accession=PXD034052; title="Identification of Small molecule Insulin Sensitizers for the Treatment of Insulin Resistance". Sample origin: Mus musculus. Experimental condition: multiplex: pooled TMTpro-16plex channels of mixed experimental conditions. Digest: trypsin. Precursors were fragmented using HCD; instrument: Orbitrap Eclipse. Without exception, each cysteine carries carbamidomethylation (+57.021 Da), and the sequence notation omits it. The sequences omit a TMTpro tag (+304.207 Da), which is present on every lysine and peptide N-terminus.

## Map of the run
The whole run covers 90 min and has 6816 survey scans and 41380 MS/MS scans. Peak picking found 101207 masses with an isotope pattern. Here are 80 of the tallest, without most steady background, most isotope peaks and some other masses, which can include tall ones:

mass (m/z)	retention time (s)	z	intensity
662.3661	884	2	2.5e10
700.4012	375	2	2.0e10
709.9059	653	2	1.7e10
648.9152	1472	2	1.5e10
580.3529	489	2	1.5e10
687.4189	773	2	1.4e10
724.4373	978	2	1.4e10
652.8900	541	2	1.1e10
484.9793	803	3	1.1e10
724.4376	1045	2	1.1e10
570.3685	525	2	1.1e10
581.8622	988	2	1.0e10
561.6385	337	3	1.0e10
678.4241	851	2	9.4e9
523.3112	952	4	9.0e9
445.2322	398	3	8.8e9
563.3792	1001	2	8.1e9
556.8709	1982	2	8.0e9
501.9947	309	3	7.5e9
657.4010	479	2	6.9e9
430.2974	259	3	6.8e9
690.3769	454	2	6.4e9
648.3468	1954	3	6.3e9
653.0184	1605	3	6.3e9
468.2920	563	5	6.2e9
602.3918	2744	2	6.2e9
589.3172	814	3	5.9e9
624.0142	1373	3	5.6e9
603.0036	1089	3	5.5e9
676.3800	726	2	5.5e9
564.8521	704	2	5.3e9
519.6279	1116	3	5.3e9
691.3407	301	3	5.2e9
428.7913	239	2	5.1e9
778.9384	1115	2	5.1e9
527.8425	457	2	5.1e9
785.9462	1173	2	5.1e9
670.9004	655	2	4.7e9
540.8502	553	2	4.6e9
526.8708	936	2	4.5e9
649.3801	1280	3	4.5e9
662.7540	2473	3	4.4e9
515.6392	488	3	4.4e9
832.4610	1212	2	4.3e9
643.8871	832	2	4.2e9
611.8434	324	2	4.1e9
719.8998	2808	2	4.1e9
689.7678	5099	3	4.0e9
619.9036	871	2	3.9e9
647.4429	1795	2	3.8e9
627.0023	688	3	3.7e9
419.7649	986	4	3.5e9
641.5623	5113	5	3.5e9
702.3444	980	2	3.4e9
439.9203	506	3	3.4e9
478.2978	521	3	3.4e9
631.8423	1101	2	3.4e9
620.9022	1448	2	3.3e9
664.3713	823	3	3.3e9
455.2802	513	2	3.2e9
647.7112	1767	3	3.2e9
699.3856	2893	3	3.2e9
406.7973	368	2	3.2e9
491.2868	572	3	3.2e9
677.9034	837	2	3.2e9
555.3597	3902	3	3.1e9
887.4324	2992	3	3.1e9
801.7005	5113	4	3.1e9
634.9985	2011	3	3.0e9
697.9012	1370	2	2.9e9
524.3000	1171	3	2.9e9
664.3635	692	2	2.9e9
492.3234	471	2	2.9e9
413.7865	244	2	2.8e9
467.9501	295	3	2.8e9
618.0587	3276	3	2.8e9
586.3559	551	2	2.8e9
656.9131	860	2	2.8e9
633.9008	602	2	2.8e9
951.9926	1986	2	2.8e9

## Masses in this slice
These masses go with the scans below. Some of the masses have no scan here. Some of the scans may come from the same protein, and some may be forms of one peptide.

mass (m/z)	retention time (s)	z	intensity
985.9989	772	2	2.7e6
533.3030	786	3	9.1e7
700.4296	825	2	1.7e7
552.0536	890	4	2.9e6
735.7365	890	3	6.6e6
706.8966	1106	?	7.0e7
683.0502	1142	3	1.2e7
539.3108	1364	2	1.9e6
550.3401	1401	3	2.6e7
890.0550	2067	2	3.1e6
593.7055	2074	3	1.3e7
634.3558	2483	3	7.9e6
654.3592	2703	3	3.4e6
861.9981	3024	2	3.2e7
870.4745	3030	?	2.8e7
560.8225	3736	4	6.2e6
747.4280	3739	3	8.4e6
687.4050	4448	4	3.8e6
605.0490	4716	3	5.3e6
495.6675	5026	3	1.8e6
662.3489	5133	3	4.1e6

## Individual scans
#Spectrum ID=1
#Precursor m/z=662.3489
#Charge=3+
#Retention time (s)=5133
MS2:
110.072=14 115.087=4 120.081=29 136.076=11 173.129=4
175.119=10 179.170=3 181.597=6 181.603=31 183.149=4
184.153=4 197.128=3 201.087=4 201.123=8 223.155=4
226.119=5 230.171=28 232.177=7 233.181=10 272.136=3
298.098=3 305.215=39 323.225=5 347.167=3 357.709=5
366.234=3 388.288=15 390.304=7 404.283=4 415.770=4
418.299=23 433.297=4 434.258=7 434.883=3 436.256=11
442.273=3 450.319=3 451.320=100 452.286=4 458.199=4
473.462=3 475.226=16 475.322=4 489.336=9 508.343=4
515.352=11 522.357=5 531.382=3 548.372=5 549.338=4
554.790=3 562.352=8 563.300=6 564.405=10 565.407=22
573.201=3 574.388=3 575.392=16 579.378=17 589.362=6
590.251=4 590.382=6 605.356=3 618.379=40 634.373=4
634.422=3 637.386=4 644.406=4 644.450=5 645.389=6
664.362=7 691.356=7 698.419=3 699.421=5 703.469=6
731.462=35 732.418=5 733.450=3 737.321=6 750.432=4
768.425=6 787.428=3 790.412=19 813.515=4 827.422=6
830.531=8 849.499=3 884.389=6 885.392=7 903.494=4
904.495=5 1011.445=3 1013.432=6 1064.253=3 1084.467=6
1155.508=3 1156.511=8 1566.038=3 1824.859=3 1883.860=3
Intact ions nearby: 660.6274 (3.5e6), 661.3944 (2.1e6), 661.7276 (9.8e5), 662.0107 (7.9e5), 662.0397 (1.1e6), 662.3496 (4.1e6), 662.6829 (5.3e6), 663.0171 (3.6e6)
Interpretation: IAELVAAEFFDQGDR 99%
Protein: cGMP-specific 3',5'-cyclic phosphodiesterase (Pde5a, Q8CG03)
Ions assigned: imm F (120.081), y1 (175.119), y2-H2O (272.136), intact tag (305.215), y3 (347.167), a1 (390.304), b1 (418.299), y4-NH3 (458.199), y4 (475.226), b2 (489.336), y5 (590.251), a3 (590.382), b3 (618.379), a4 (703.469), b4 (731.462), y6 (737.321), b5 (830.531), y7 (884.389), y8 (1013.432), y9 (1084.467), y10 (1155.508)

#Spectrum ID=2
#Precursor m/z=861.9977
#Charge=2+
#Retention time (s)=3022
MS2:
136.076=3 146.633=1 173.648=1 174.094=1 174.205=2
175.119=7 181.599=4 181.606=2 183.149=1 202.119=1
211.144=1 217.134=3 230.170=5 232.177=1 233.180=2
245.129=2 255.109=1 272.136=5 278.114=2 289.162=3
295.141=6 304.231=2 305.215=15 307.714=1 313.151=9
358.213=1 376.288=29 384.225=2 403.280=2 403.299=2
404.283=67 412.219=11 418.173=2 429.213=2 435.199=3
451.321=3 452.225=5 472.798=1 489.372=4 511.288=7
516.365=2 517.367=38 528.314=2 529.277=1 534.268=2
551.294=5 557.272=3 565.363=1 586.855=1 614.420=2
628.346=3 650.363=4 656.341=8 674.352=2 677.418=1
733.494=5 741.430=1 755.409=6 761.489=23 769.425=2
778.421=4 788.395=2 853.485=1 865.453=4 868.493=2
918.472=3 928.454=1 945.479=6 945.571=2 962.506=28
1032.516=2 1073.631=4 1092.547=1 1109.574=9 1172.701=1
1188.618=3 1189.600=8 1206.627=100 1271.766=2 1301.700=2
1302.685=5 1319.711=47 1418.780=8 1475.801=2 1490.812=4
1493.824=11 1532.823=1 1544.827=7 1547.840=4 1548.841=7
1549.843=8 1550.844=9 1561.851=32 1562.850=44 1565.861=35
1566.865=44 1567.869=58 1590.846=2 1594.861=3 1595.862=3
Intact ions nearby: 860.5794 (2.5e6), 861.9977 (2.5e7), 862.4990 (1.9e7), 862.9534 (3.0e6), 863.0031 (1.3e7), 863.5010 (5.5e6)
Interpretation: VLPFPSQVVYNR 99%
Protein: Uronyl 2-sulfotransferase (Ust, Q8BUB6)
Ions assigned: imm Y (136.076), y1 (175.119), internal LP-CO (183.149), internal LP (211.144), internal PF-CO (217.134), internal PF (245.129), y2-NH3 (272.136), internal YN (278.114), y2 (289.162), internal PSQ-H2O (295.141), intact tag (305.215), internal PSQ (313.151), internal LPF (358.213), a1 (376.288), b1 (404.283), internal PSQV (412.219), internal PFPS (429.213), y3-NH3 (435.199), y3 (452.225), a2 (489.372), internal PSQVV (511.288), b2 (517.367), y4-NH3 (534.268), y4 (551.294), internal PFPSQ (557.272), b3 (614.420), y5 (650.363), internal PFPSQV (656.341), internal PSQVVY (674.352), a4 (733.494), b4 (761.489), y6 (778.421), p-NH3++ (853.485), y7 (865.453), y8-NH3 (945.479), b6 (945.571), y8 (962.506), b7 (1073.631), y9-NH3 (1092.547), y9 (1109.574), b8 (1172.701), y10-H2O (1188.618), y10-NH3 (1189.600), y10 (1206.627), b9 (1271.766), y11-H2O (1301.700), y11-NH3 (1302.685), y11 (1319.711)

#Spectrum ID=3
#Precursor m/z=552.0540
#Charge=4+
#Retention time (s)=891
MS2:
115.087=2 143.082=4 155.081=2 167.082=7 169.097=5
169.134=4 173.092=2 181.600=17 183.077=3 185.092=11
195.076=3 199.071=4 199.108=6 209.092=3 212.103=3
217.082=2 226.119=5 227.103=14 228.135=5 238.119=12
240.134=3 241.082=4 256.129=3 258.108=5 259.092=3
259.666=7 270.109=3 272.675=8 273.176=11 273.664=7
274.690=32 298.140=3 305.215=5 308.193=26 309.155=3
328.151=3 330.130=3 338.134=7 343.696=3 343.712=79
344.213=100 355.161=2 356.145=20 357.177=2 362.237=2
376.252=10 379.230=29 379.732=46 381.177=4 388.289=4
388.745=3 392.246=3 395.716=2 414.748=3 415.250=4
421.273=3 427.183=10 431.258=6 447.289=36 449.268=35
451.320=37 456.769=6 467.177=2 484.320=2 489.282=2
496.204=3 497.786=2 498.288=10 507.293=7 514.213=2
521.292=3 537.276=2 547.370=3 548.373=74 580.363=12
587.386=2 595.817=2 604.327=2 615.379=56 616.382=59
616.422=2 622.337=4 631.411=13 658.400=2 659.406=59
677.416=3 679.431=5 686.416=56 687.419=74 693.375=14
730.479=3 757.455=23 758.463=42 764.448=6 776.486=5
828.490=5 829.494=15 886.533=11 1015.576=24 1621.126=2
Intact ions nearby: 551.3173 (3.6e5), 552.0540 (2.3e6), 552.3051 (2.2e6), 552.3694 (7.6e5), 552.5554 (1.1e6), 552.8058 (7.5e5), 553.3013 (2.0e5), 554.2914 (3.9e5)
Interpretation: GSPIVQEPEEASEPK 99%
Protein: Ankyrin-2 (Ank2, Q8C8R3)
Ions assigned: y2++ (274.690), intact tag (305.215), internal EEA (330.130), internal EPE-H2O (338.134), internal QEP (355.161), internal EPE (356.145), internal VQE (357.177), b1 (362.237), a2 (421.273), internal PEEA (427.183), b2-H2O (431.258), b2 (449.268), y1 (451.320), internal PEEAS (514.213), y2 (548.373), y8++ (595.817), a4 (631.411), b4 (659.406), y3 (677.416), y4 (764.448), b6 (886.533), b7 (1015.576)

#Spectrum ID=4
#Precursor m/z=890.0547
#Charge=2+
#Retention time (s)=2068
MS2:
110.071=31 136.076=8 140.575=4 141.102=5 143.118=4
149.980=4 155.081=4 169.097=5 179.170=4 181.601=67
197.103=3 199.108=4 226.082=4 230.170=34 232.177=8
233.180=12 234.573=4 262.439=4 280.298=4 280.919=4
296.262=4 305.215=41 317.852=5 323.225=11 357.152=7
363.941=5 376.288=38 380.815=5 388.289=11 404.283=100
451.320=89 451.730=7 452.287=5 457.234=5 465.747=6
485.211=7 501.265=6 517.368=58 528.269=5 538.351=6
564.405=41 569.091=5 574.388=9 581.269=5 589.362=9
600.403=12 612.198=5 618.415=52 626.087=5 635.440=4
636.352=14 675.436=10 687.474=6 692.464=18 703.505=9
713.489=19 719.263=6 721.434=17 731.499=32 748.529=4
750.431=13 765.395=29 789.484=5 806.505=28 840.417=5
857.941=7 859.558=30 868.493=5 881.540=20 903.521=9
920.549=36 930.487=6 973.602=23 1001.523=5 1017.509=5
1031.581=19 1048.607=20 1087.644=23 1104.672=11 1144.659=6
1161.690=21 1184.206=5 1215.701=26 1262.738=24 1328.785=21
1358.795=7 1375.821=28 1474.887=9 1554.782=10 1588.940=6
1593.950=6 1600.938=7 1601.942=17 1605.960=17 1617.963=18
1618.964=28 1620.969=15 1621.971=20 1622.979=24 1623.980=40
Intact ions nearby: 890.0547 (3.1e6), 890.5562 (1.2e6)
Interpretation: VLTLQNNQLK 99%
Protein: Leucine-rich repeat-containing G-protein coupled receptor 4 (Lgr4, A2ARI4)
Ions assigned: intact tag (305.215), internal QNN (357.152), a1 (376.288), b1 (404.283), y1 (451.320), internal QNNQ (485.211), b2 (517.368), y2 (564.405), b3-H2O (600.403), b3 (618.415), y3-NH3 (675.436), y3 (692.464), a4 (703.505), b4-H2O (713.489), b4 (731.499), y4-NH3 (789.484), y4 (806.505), b5 (859.558), p-NH3++ (881.540), y5-NH3 (903.521), y5 (920.549), b6 (973.602), y6-NH3 (1031.581), y6 (1048.607), b7 (1087.644), y7-NH3 (1144.659), y7 (1161.690), b8 (1215.701), y8 (1262.738), b9 (1328.785), y9-NH3 (1358.795), y9 (1375.821)

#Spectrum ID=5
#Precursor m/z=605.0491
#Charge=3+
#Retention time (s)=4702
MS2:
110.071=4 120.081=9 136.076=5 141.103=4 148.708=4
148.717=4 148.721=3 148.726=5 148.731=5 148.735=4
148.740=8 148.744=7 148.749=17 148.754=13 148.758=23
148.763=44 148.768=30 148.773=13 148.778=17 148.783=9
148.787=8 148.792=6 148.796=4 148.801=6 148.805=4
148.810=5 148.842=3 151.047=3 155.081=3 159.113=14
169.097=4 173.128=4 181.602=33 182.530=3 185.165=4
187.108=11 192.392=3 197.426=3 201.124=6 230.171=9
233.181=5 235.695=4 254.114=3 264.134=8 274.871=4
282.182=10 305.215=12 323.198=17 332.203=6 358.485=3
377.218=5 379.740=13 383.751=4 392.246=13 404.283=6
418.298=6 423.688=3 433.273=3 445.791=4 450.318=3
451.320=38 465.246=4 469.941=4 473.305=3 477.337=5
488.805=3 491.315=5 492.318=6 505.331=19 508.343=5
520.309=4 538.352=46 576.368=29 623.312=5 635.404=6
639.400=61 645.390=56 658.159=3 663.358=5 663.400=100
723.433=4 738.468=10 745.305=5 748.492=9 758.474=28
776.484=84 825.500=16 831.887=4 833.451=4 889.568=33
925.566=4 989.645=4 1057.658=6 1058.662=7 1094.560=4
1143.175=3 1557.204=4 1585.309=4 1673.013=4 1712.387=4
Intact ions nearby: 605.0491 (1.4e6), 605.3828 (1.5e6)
Interpretation: SLASLLVSVTSK 99%
Protein: Exosome complex exonuclease RRP42 (Exosc7, Q9D0M0)
Ions assigned: internal VS-CO (159.113), internal VS-H2O (169.097), internal SL-CO (173.128), internal VS (187.108), internal SL (201.124), intact tag (305.215), b1 (392.246), y1 (451.320), a2 (477.337), b2 (505.331), y2 (538.352), b3 (576.368), a4 (635.404), y3 (639.400), b4-H2O (645.390), b4 (663.400), y4 (738.468), a5 (748.492), b5-H2O (758.474), b5 (776.484), y5 (825.500), b6 (889.568), b8-H2O (1057.658), b8-H2O 13C (1058.662)

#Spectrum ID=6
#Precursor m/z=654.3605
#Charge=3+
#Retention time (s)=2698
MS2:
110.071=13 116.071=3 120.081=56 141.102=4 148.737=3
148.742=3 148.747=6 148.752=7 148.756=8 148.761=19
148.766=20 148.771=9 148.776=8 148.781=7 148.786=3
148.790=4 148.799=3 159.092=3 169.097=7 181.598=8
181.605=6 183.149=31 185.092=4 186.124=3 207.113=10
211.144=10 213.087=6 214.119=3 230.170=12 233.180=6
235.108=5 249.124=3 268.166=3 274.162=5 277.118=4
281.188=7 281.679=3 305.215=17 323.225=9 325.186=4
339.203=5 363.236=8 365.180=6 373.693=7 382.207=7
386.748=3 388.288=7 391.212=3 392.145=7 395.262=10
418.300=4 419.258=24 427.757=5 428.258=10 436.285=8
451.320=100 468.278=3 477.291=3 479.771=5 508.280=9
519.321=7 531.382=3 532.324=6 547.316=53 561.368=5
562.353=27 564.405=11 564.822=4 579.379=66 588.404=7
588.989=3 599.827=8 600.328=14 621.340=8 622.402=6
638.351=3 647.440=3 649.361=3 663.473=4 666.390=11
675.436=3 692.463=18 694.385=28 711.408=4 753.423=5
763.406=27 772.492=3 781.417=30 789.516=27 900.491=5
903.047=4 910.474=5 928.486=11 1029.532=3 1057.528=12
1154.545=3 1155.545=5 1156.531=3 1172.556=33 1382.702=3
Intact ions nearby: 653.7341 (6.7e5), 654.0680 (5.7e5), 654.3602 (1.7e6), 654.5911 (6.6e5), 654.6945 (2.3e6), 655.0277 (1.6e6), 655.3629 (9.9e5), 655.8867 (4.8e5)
Interpretation: NQFSFEDPLQK 99%
Protein: cGMP-specific 3',5'-cyclic phosphodiesterase (Pde5a, Q8CG03)
Ions assigned: imm F (120.081), internal PL-CO (183.149), internal DP-CO (185.092), internal FS-CO (207.113), internal PL (211.144), internal DP (213.087), internal FS (235.108), internal FE-CO (249.124), internal FE (277.118), y2-NH3++ (281.679), intact tag (305.215), internal PLQ (339.203), y4-NH3++ (386.748), internal FED (392.145), y4++ (395.262), b1 (419.258), y1 (451.320), a2 (519.321), b2 (547.316), y2-H2O (561.368), y2-NH3 (562.353), y2 (579.379), a3 (666.390), y3-NH3 (675.436), y3 (692.463), b3 (694.385), a4 (753.423), b4-H2O (763.406), y4-NH3 (772.492), b4 (781.417), y4 (789.516), a5 (900.491), b5-H2O (910.474), b5 (928.486), a6 (1029.532), b6 (1057.528), b7-H2O (1154.545), b7-H2O 13C (1155.545), b7 (1172.556), b9 (1382.702)

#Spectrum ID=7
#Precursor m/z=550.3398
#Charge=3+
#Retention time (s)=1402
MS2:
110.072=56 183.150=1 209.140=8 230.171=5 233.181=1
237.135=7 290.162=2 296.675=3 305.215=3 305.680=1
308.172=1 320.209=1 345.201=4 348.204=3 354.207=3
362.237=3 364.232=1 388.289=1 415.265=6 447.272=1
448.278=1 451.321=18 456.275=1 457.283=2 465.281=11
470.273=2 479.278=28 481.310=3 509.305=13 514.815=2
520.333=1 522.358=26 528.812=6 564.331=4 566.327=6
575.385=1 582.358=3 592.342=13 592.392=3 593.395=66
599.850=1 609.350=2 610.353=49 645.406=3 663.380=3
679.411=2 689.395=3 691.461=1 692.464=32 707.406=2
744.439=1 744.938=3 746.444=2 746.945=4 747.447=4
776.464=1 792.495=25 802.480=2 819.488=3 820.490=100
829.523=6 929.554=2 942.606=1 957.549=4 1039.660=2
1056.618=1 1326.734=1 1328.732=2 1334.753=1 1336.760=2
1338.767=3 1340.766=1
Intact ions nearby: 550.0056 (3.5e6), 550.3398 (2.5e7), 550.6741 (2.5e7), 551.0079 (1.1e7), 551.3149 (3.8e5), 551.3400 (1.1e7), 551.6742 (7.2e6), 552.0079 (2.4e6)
Interpretation: GFTPLHVAAK 99%
Protein: Ankyrin-2 (Ank2, Q8C8R3) (or a close relative)
Ions assigned: imm H (110.072), internal HV-CO (209.140), internal HV (237.135), intact tag (305.215), internal HVA (308.172), internal PLH (348.204), b1 (362.237), y5++ (415.265), internal PLHV (447.272), y1 (451.321), b6-H2O++ (470.273), b6++ (479.278), a2 (481.310), b2 (509.305), y7++ (520.333), y2 (522.358), b7++ (528.812), b8++ (564.331), y3-H2O (575.385), a3 (582.358), b3-H2O (592.342), y3 (593.395), b9++ (599.850), b3 (610.353), a4 (679.411), b4-H2O (689.395), y4 (692.464), b4 (707.406), a5 (792.495), b5-H2O (802.480), b5 (820.490), y5 (829.523), a6 (929.554), y6 (942.606), b6 (957.549), y7 (1039.660), b7 (1056.618)

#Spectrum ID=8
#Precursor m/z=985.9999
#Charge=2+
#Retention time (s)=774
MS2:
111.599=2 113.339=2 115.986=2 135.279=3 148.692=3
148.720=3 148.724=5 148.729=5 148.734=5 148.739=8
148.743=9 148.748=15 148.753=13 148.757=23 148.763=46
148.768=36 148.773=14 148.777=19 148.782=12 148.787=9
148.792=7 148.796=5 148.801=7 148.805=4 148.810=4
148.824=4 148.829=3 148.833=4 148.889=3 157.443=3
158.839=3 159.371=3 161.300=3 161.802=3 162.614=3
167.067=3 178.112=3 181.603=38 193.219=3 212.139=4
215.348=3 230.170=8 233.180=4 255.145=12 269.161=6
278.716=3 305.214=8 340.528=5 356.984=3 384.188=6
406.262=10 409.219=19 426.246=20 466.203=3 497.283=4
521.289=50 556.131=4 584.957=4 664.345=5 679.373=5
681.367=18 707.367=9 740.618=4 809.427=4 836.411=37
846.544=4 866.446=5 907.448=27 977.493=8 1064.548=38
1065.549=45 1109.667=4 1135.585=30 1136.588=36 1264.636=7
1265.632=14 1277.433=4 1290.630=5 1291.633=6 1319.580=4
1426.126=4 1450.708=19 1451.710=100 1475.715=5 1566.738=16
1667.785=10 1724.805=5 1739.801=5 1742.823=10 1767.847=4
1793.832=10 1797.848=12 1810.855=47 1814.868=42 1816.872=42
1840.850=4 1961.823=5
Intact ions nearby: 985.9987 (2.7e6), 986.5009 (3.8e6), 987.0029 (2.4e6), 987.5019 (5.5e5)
Interpretation: TDWEAPTGQPSAPGPR 99%
Protein: TBC1 domain family member 1 (Tbc1d1, Q60949)
Ions assigned: y2-NH3 (255.145), intact tag (305.214), internal PTGQ (384.188), b1 (406.262), y4-NH3 (409.219), y4 (426.246), y5 (497.283), b2 (521.289), y7-NH3 (664.345), a3 (679.373), y7 (681.367), b3 (707.367), y8 (809.427), b4 (836.411), y9 (866.446), b5 (907.448), p-NH3++ (977.493), y11 (1064.548), y11 13C (1065.549), y12 (1135.585), y12 13C (1136.588), y13 (1264.636), b9 (1290.630), b9 13C (1291.633), y14 (1450.708)

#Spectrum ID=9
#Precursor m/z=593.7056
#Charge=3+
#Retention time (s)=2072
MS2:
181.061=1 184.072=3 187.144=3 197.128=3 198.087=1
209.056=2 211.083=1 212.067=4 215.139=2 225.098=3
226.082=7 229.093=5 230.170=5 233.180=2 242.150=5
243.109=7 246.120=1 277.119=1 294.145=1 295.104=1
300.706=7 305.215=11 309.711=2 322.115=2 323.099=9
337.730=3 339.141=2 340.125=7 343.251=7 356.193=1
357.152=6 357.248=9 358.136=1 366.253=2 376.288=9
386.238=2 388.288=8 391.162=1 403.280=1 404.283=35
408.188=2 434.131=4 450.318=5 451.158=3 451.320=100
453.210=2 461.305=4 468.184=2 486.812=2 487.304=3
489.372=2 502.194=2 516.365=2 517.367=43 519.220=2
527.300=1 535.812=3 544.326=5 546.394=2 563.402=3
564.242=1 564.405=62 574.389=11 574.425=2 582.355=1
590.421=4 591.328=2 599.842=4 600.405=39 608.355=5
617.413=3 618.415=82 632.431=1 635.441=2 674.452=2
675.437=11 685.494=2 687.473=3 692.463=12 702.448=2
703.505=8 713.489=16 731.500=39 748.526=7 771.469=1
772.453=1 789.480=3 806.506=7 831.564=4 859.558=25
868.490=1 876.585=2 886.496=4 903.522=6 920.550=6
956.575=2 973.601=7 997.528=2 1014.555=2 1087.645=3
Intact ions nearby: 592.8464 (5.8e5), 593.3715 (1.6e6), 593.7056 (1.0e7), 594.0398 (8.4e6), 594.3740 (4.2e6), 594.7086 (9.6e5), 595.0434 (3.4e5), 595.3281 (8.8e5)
Same neutral mass as scan 4, in a different charge state and at about the same time. Shared peaks include that scan's b5, b6, b7, y1, y2, y3, y4 and y5.
Interpretation: VLTLQNNQLK 99%
Protein: Leucine-rich repeat-containing G-protein coupled receptor 4 (Lgr4, A2ARI4)
Ions assigned: internal LT-CO (187.144), internal LT-H2O (197.128), internal LT (215.139), internal NN (229.093), internal LQ (242.150), internal QN (243.109), intact tag (305.215), internal LQN (356.193), internal QNN (357.152), a1 (376.288), b1 (404.283), y1 (451.320), a2 (489.372), b2 (517.367), y2-H2O (546.394), y2 (564.405), a3 (590.421), b3-H2O (600.405), b3 (618.415), y3-H2O (674.452), y3-NH3 (675.437), y3 (692.463), a4 (703.505), b4-H2O (713.489), b4 (731.500), y4-NH3 (789.480), y4 (806.506), a5 (831.564), b5 (859.558), y5-NH3 (903.522), y5 (920.550), b6-NH3 (956.575), b6 (973.601), b7 (1087.645)

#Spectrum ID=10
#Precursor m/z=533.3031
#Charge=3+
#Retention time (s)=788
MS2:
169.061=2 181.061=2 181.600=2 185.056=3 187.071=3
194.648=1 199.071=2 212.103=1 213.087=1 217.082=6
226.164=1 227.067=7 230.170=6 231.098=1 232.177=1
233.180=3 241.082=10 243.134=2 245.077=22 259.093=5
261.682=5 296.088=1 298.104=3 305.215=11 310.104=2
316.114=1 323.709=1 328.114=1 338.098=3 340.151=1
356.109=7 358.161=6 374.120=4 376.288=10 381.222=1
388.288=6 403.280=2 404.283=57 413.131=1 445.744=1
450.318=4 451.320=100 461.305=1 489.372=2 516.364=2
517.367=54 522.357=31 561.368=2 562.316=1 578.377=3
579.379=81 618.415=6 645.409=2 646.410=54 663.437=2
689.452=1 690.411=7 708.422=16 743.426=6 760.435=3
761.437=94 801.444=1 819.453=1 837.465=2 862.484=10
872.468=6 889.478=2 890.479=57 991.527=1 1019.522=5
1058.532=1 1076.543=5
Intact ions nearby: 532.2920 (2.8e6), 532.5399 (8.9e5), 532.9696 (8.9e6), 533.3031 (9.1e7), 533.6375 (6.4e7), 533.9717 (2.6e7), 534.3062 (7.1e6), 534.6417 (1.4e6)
Interpretation: VLEDEEGAK 99%
Protein: Exosome complex exonuclease RRP42 (Exosc7, Q9D0M0)
Ions assigned: internal EG-H2O (169.061), internal EG (187.071), internal ED-CO (217.082), y1++ (226.164), internal ED-H2O (227.067), internal EE-CO (231.098), internal EE-H2O (241.082), internal LE (243.134), internal ED (245.077), internal EE (259.093), y2++ (261.682), internal EEG-H2O (298.104), intact tag (305.215), internal EEG (316.114), internal LED-H2O (340.151), internal EDE-H2O (356.109), internal LED (358.161), internal EDE (374.120), a1 (376.288), b1 (404.283), y1 (451.320), a2 (489.372), b2 (517.367), y2 (522.357), y3-H2O (561.368), y3 (579.379), a3 (618.415), b3 (646.410), y4-H2O (690.411), y4 (708.422), b4-H2O (743.426), b4 (761.437), y5-H2O (819.453), y5 (837.465), a5 (862.484), b5-H2O (872.468), b5 (890.479), a6 (991.527), b6 (1019.522), b7-H2O (1058.532), b7 (1076.543)

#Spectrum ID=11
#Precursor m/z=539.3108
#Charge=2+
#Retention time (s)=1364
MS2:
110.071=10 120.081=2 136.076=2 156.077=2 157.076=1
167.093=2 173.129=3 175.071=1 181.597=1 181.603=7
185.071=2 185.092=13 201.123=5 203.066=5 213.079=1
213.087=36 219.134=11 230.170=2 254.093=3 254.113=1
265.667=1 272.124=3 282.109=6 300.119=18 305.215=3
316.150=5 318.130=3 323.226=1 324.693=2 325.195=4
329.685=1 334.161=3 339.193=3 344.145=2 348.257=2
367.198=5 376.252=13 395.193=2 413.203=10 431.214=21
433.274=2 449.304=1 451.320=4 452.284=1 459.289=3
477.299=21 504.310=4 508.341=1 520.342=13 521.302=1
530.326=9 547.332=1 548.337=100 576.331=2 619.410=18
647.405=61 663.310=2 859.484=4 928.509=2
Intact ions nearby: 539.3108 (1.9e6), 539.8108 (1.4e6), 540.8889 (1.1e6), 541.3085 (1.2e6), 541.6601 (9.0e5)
Interpretation: ATAVPDSL 99%
Protein: Ankyrin-2 (Ank2, Q8C8R3)
Ions assigned: internal DS-CO (175.071), internal PD-CO (185.092), y2-H2O (201.123), internal DS (203.066), internal PD (213.087), y2 (219.134), internal PDS-H2O (282.109), internal PDS (300.119), intact tag (305.215), y3-H2O (316.150), y3 (334.161), a1 (348.257), b1 (376.252), y4-H2O (413.203), y4 (431.214), a2 (449.304), b2-H2O (459.289), b2 (477.299), a3 (520.342), b3-H2O (530.326), b3 (548.337), a4 (619.410), b4 (647.405), b6 (859.484), b7-H2O (928.509)

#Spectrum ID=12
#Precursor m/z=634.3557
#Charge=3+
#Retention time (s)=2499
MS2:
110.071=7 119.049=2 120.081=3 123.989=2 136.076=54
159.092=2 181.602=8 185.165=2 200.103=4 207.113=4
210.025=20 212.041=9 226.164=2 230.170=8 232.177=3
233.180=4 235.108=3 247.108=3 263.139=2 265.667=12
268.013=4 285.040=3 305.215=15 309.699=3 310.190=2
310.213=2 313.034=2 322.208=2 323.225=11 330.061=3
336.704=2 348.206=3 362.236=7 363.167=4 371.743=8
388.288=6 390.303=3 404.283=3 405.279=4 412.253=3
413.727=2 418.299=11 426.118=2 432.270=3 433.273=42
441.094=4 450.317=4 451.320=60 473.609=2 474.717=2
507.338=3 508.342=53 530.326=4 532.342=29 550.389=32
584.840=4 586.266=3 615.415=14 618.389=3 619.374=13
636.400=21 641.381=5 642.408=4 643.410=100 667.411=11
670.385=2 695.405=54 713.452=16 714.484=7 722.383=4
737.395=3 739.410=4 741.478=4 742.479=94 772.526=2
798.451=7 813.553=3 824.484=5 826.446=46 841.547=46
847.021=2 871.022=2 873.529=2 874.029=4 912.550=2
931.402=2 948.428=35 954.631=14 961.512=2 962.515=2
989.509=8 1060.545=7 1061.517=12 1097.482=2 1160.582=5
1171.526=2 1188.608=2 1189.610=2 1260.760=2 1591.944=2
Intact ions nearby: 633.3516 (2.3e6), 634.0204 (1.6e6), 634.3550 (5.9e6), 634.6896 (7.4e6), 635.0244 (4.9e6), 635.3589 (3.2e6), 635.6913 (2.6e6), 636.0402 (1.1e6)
Interpretation: INYMYAQYVK 99%
Protein: cGMP-specific 3',5'-cyclic phosphodiesterase (Pde5a, Q8CG03)
Ions assigned: imm Y (136.076), y1++ (226.164), intact tag (305.215), internal YAQ (363.167), a1 (390.303), b1 (418.299), y1 (451.320), b2 (532.342), y2 (550.389), a3 (667.411), b3 (695.405), y3 (713.452), a4 (798.451), y4-NH3 (824.484), b4 (826.446), y5 (912.550), a5 (961.512), a5 13C (962.515), b5 (989.509), b6 (1060.545), b7 (1188.608), b7 13C (1189.610)

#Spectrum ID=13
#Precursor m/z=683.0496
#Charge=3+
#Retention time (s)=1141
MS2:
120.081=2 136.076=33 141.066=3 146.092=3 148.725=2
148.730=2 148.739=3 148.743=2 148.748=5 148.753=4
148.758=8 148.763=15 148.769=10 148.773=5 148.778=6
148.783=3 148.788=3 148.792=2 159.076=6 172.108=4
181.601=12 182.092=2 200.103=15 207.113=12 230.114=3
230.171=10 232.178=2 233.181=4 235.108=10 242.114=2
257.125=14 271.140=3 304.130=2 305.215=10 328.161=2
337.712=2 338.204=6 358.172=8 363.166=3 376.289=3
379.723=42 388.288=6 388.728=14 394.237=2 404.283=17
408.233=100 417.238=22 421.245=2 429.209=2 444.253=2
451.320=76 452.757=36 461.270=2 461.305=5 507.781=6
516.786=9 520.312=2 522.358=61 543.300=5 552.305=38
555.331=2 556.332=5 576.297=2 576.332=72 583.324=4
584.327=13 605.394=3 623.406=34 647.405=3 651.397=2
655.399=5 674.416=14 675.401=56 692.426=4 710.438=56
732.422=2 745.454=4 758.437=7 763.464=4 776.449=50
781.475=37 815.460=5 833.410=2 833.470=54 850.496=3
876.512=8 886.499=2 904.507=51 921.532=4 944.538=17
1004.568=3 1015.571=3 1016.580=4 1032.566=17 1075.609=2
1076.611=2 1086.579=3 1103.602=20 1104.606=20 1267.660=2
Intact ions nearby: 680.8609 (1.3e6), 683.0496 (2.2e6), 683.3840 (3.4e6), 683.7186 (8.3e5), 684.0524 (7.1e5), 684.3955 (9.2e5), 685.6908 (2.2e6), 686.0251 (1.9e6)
Interpretation: VGDVTGAQAYASTAK 99%
Protein: Interferon-induced transmembrane protein 3 (Ifitm3, Q9CQW9)
Ions assigned: imm Y (136.076), internal TG-H2O (141.066), internal TG (159.076), internal AQ-CO (172.108), internal AQ (200.103), internal AY-CO (207.113), internal TGA (230.114), internal AY (235.108), internal GAQ (257.125), internal AQA (271.140), intact tag (305.215), internal GAQA (328.161), internal TGAQ (358.172), internal QAY (363.166), a1 (376.289), b1 (404.283), y1 (451.320), b2 (461.305), y2 (522.358), b3 (576.332), y3-H2O (605.394), y3 (623.406), a4 (647.405), b4 (675.401), y4-H2O (692.426), y4 (710.438), b5-H2O (758.437), y5-H2O (763.464), b5 (776.449), y5 (781.475), b6-H2O (815.460), b6 (833.470), a7 (876.512), b7-H2O (886.499), b7 (904.507), y6 (944.538), a8 (1004.568), y7 (1015.571), b8 (1032.566), a9 (1075.609), a9 13C (1076.611), b9-NH3 (1086.579), b9 (1103.602), b9 13C (1104.606)

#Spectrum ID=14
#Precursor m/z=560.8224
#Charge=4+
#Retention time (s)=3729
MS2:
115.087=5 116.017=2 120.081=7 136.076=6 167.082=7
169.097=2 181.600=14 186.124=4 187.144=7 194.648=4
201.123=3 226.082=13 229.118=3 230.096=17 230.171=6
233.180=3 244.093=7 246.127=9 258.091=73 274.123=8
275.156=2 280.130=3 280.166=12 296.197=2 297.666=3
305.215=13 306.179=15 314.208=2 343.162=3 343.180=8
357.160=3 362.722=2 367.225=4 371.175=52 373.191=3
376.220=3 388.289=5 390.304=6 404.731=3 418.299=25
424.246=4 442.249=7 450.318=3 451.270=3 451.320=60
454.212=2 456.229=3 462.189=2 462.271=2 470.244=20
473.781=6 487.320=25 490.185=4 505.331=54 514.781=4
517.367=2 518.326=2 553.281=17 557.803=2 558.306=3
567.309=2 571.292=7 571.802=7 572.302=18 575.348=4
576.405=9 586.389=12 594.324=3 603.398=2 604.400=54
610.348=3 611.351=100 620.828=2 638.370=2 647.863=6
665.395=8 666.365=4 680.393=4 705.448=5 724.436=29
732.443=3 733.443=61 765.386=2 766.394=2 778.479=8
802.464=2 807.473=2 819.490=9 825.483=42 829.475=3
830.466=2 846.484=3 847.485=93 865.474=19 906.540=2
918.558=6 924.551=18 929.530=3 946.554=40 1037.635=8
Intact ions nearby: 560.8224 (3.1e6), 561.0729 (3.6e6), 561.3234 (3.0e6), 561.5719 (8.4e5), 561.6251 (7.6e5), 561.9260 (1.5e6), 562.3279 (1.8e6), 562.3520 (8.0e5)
Interpretation: LSVENVPCIVTLCK 99%
Protein: Exosome complex exonuclease RRP42 (Exosc7, Q9D0M0)
Ions assigned: internal VT (201.123), internal EN-H2O (226.082), internal VE (229.118), internal PC-CO (230.096), internal EN (244.093), internal CI-CO (246.127), internal PC (258.091), internal CI (274.123), internal IVT-H2O (296.197), y2-NH3++ (297.666), intact tag (305.215), y2++ (306.179), internal IVT (314.208), internal VEN (343.162), internal VPC (357.160), y3++ (362.722), internal PCI (371.175), internal CIV (373.191), a1 (390.304), y4-NH3++ (404.731), b1 (418.299), y1 (451.320), internal VPCI (470.244), b2-H2O (487.320), b2 (505.331), internal PCIVT (571.292), a3 (576.405), b3-H2O (586.389), y2-NH3 (594.324), b3 (604.400), y2 (611.351), y8++ (647.863), a4 (705.448), y3 (724.436), b4 (733.443), y4-H2O (807.473), a5 (819.490), y4 (825.483), b5-H2O (829.475), b5-NH3 (830.466), b5 (847.485), y5-H2O (906.540), a6 (918.558), y5 (924.551), b6-NH3 (929.530), b6 (946.554), y6 (1037.635)

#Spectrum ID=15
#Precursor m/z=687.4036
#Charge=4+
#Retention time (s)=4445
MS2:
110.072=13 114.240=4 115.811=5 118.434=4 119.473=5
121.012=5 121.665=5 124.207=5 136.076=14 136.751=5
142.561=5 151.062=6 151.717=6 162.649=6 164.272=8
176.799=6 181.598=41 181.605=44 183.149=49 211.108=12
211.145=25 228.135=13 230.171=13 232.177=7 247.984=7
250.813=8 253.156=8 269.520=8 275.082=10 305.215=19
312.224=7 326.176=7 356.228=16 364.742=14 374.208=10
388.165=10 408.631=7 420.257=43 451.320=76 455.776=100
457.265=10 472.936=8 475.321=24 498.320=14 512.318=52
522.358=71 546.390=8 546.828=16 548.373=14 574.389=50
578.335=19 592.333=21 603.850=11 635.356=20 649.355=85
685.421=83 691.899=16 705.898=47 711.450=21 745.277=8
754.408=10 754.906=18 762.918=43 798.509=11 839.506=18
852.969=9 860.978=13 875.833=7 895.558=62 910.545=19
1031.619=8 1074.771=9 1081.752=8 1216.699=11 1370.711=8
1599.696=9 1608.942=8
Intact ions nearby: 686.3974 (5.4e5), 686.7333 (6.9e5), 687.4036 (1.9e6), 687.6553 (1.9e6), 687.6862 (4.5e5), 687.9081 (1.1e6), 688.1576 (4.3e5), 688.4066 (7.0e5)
Interpretation: GLVHQAICNLNITLPIYAK 99%
Protein: Ankyrin-2 (Ank2, Q8C8R3)
Ions assigned: imm H (110.072), imm Y (136.076), internal LP-CO (183.149), internal LP (211.145), internal NL (228.135), internal CN (275.082), intact tag (305.215), b4++ (356.228), internal PIY (374.208), internal ICN (388.165), b5++ (420.257), y1 (451.320), b6++ (455.776), b2 (475.321), b7++ (512.318), y2 (522.358), a3 (546.390), b3 (574.389), b8++ (592.333), b9++ (649.355), y3 (685.421), b10++ (705.898), b4 (711.450), b11-NH3++ (754.408), b11++ (762.918), y4 (798.509), b5 (839.506), b13-H2O++ (860.978), y5 (895.558), b6 (910.545)

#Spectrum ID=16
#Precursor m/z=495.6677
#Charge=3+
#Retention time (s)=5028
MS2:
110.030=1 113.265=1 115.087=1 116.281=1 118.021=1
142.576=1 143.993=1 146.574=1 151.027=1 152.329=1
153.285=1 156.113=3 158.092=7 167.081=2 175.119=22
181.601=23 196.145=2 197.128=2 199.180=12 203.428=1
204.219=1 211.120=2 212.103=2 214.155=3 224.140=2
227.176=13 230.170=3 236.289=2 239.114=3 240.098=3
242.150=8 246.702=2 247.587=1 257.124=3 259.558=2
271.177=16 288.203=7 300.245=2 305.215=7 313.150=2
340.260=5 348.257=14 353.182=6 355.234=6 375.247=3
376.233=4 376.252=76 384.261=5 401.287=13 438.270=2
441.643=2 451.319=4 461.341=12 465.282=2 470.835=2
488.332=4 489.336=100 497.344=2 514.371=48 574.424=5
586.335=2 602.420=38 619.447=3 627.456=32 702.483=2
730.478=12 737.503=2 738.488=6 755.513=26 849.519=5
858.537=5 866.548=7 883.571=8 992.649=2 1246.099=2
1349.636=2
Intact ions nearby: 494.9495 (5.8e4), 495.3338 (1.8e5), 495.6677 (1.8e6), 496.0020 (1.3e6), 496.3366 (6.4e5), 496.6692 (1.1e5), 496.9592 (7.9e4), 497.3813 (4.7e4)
Interpretation: AILQQILLLR 99%
Protein: TBC1 domain family member 1 (Tbc1d1, Q60949)
Ions assigned: y1-NH3 (158.092), y1 (175.119), internal IL-CO (199.180), internal LQ-CO (214.155), internal IL (227.176), internal LQ (242.150), internal QQ (257.124), y2-NH3 (271.177), y2 (288.203), intact tag (305.215), internal ILL (340.260), a1 (348.257), internal ILQ (355.234), b1 (376.252), y3-NH3 (384.261), y3 (401.287), a2 (461.341), b2 (489.336), y4-NH3 (497.344), y4 (514.371), a3 (574.424), b3 (602.420), y5 (627.456), a4 (702.483), b4 (730.478), y6-NH3 (738.488), y6 (755.513), b5 (858.537), y7-NH3 (866.548), y7 (883.571)

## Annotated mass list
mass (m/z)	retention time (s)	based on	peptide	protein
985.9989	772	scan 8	TDWEAPTGQPSAPGPR	Tbc1d1
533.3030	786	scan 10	VLEDEEGAK	Exosc7
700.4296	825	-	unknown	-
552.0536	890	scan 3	GSPIVQEPEEASEPK	Ank2
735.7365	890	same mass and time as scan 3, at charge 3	GSPIVQEPEEASEPK	Ank2
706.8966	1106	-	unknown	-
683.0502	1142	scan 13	VGDVTGAQAYASTAK	Ifitm3
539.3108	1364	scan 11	ATAVPDSL	Ank2
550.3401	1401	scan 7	GFTPLHVAAK	Ank2 (or a close relative)
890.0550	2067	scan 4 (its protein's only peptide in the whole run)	VLTLQNNQLK	Lgr4 (rests on one peptide)
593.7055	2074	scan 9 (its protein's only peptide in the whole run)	VLTLQNNQLK	Lgr4 (rests on one peptide)
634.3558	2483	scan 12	INYMYAQYVK	Pde5a
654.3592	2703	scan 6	NQFSFEDPLQK	Pde5a
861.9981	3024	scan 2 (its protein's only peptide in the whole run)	VLPFPSQVVYNR	Ust (rests on one peptide)
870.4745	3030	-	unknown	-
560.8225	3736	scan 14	LSVENVPCIVTLCK	Exosc7
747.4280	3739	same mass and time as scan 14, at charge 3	LSVENVPCIVTLCK	Exosc7
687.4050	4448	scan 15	GLVHQAICNLNITLPIYAK	Ank2
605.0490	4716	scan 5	SLASLLVSVTSK	Exosc7
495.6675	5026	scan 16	AILQQILLLR	Tbc1d1
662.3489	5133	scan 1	IAELVAAEFFDQGDR	Pde5a

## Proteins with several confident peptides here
- Scans 1, 6 and 12: 3 peptides of cGMP-specific 3',5'-cyclic phosphodiesterase (Pde5a, Q8CG03). These scans cover residues 397-406, 732-742 and 768-782 of its 865 residues.
- Scans 3, 7, 11 and 15: 4 peptides of Ankyrin-2 (Ank2, Q8C8R3). These scans cover residues 563-572, 1406-1424, 3729-3736 and 3763-3777 of its 3898 residues. 1 of the peptides could also come from a close relative.
- Scans 5, 10 and 14: 3 peptides of Exosome complex exonuclease RRP42 (Exosc7, Q9D0M0). These scans cover residues 170-178, 192-205 and 222-233 of its 291 residues.
- Scans 8 and 16: 2 peptides of TBC1 domain family member 1 (Tbc1d1, Q60949). These scans cover residues 209-224 and 814-823 of its 1255 residues.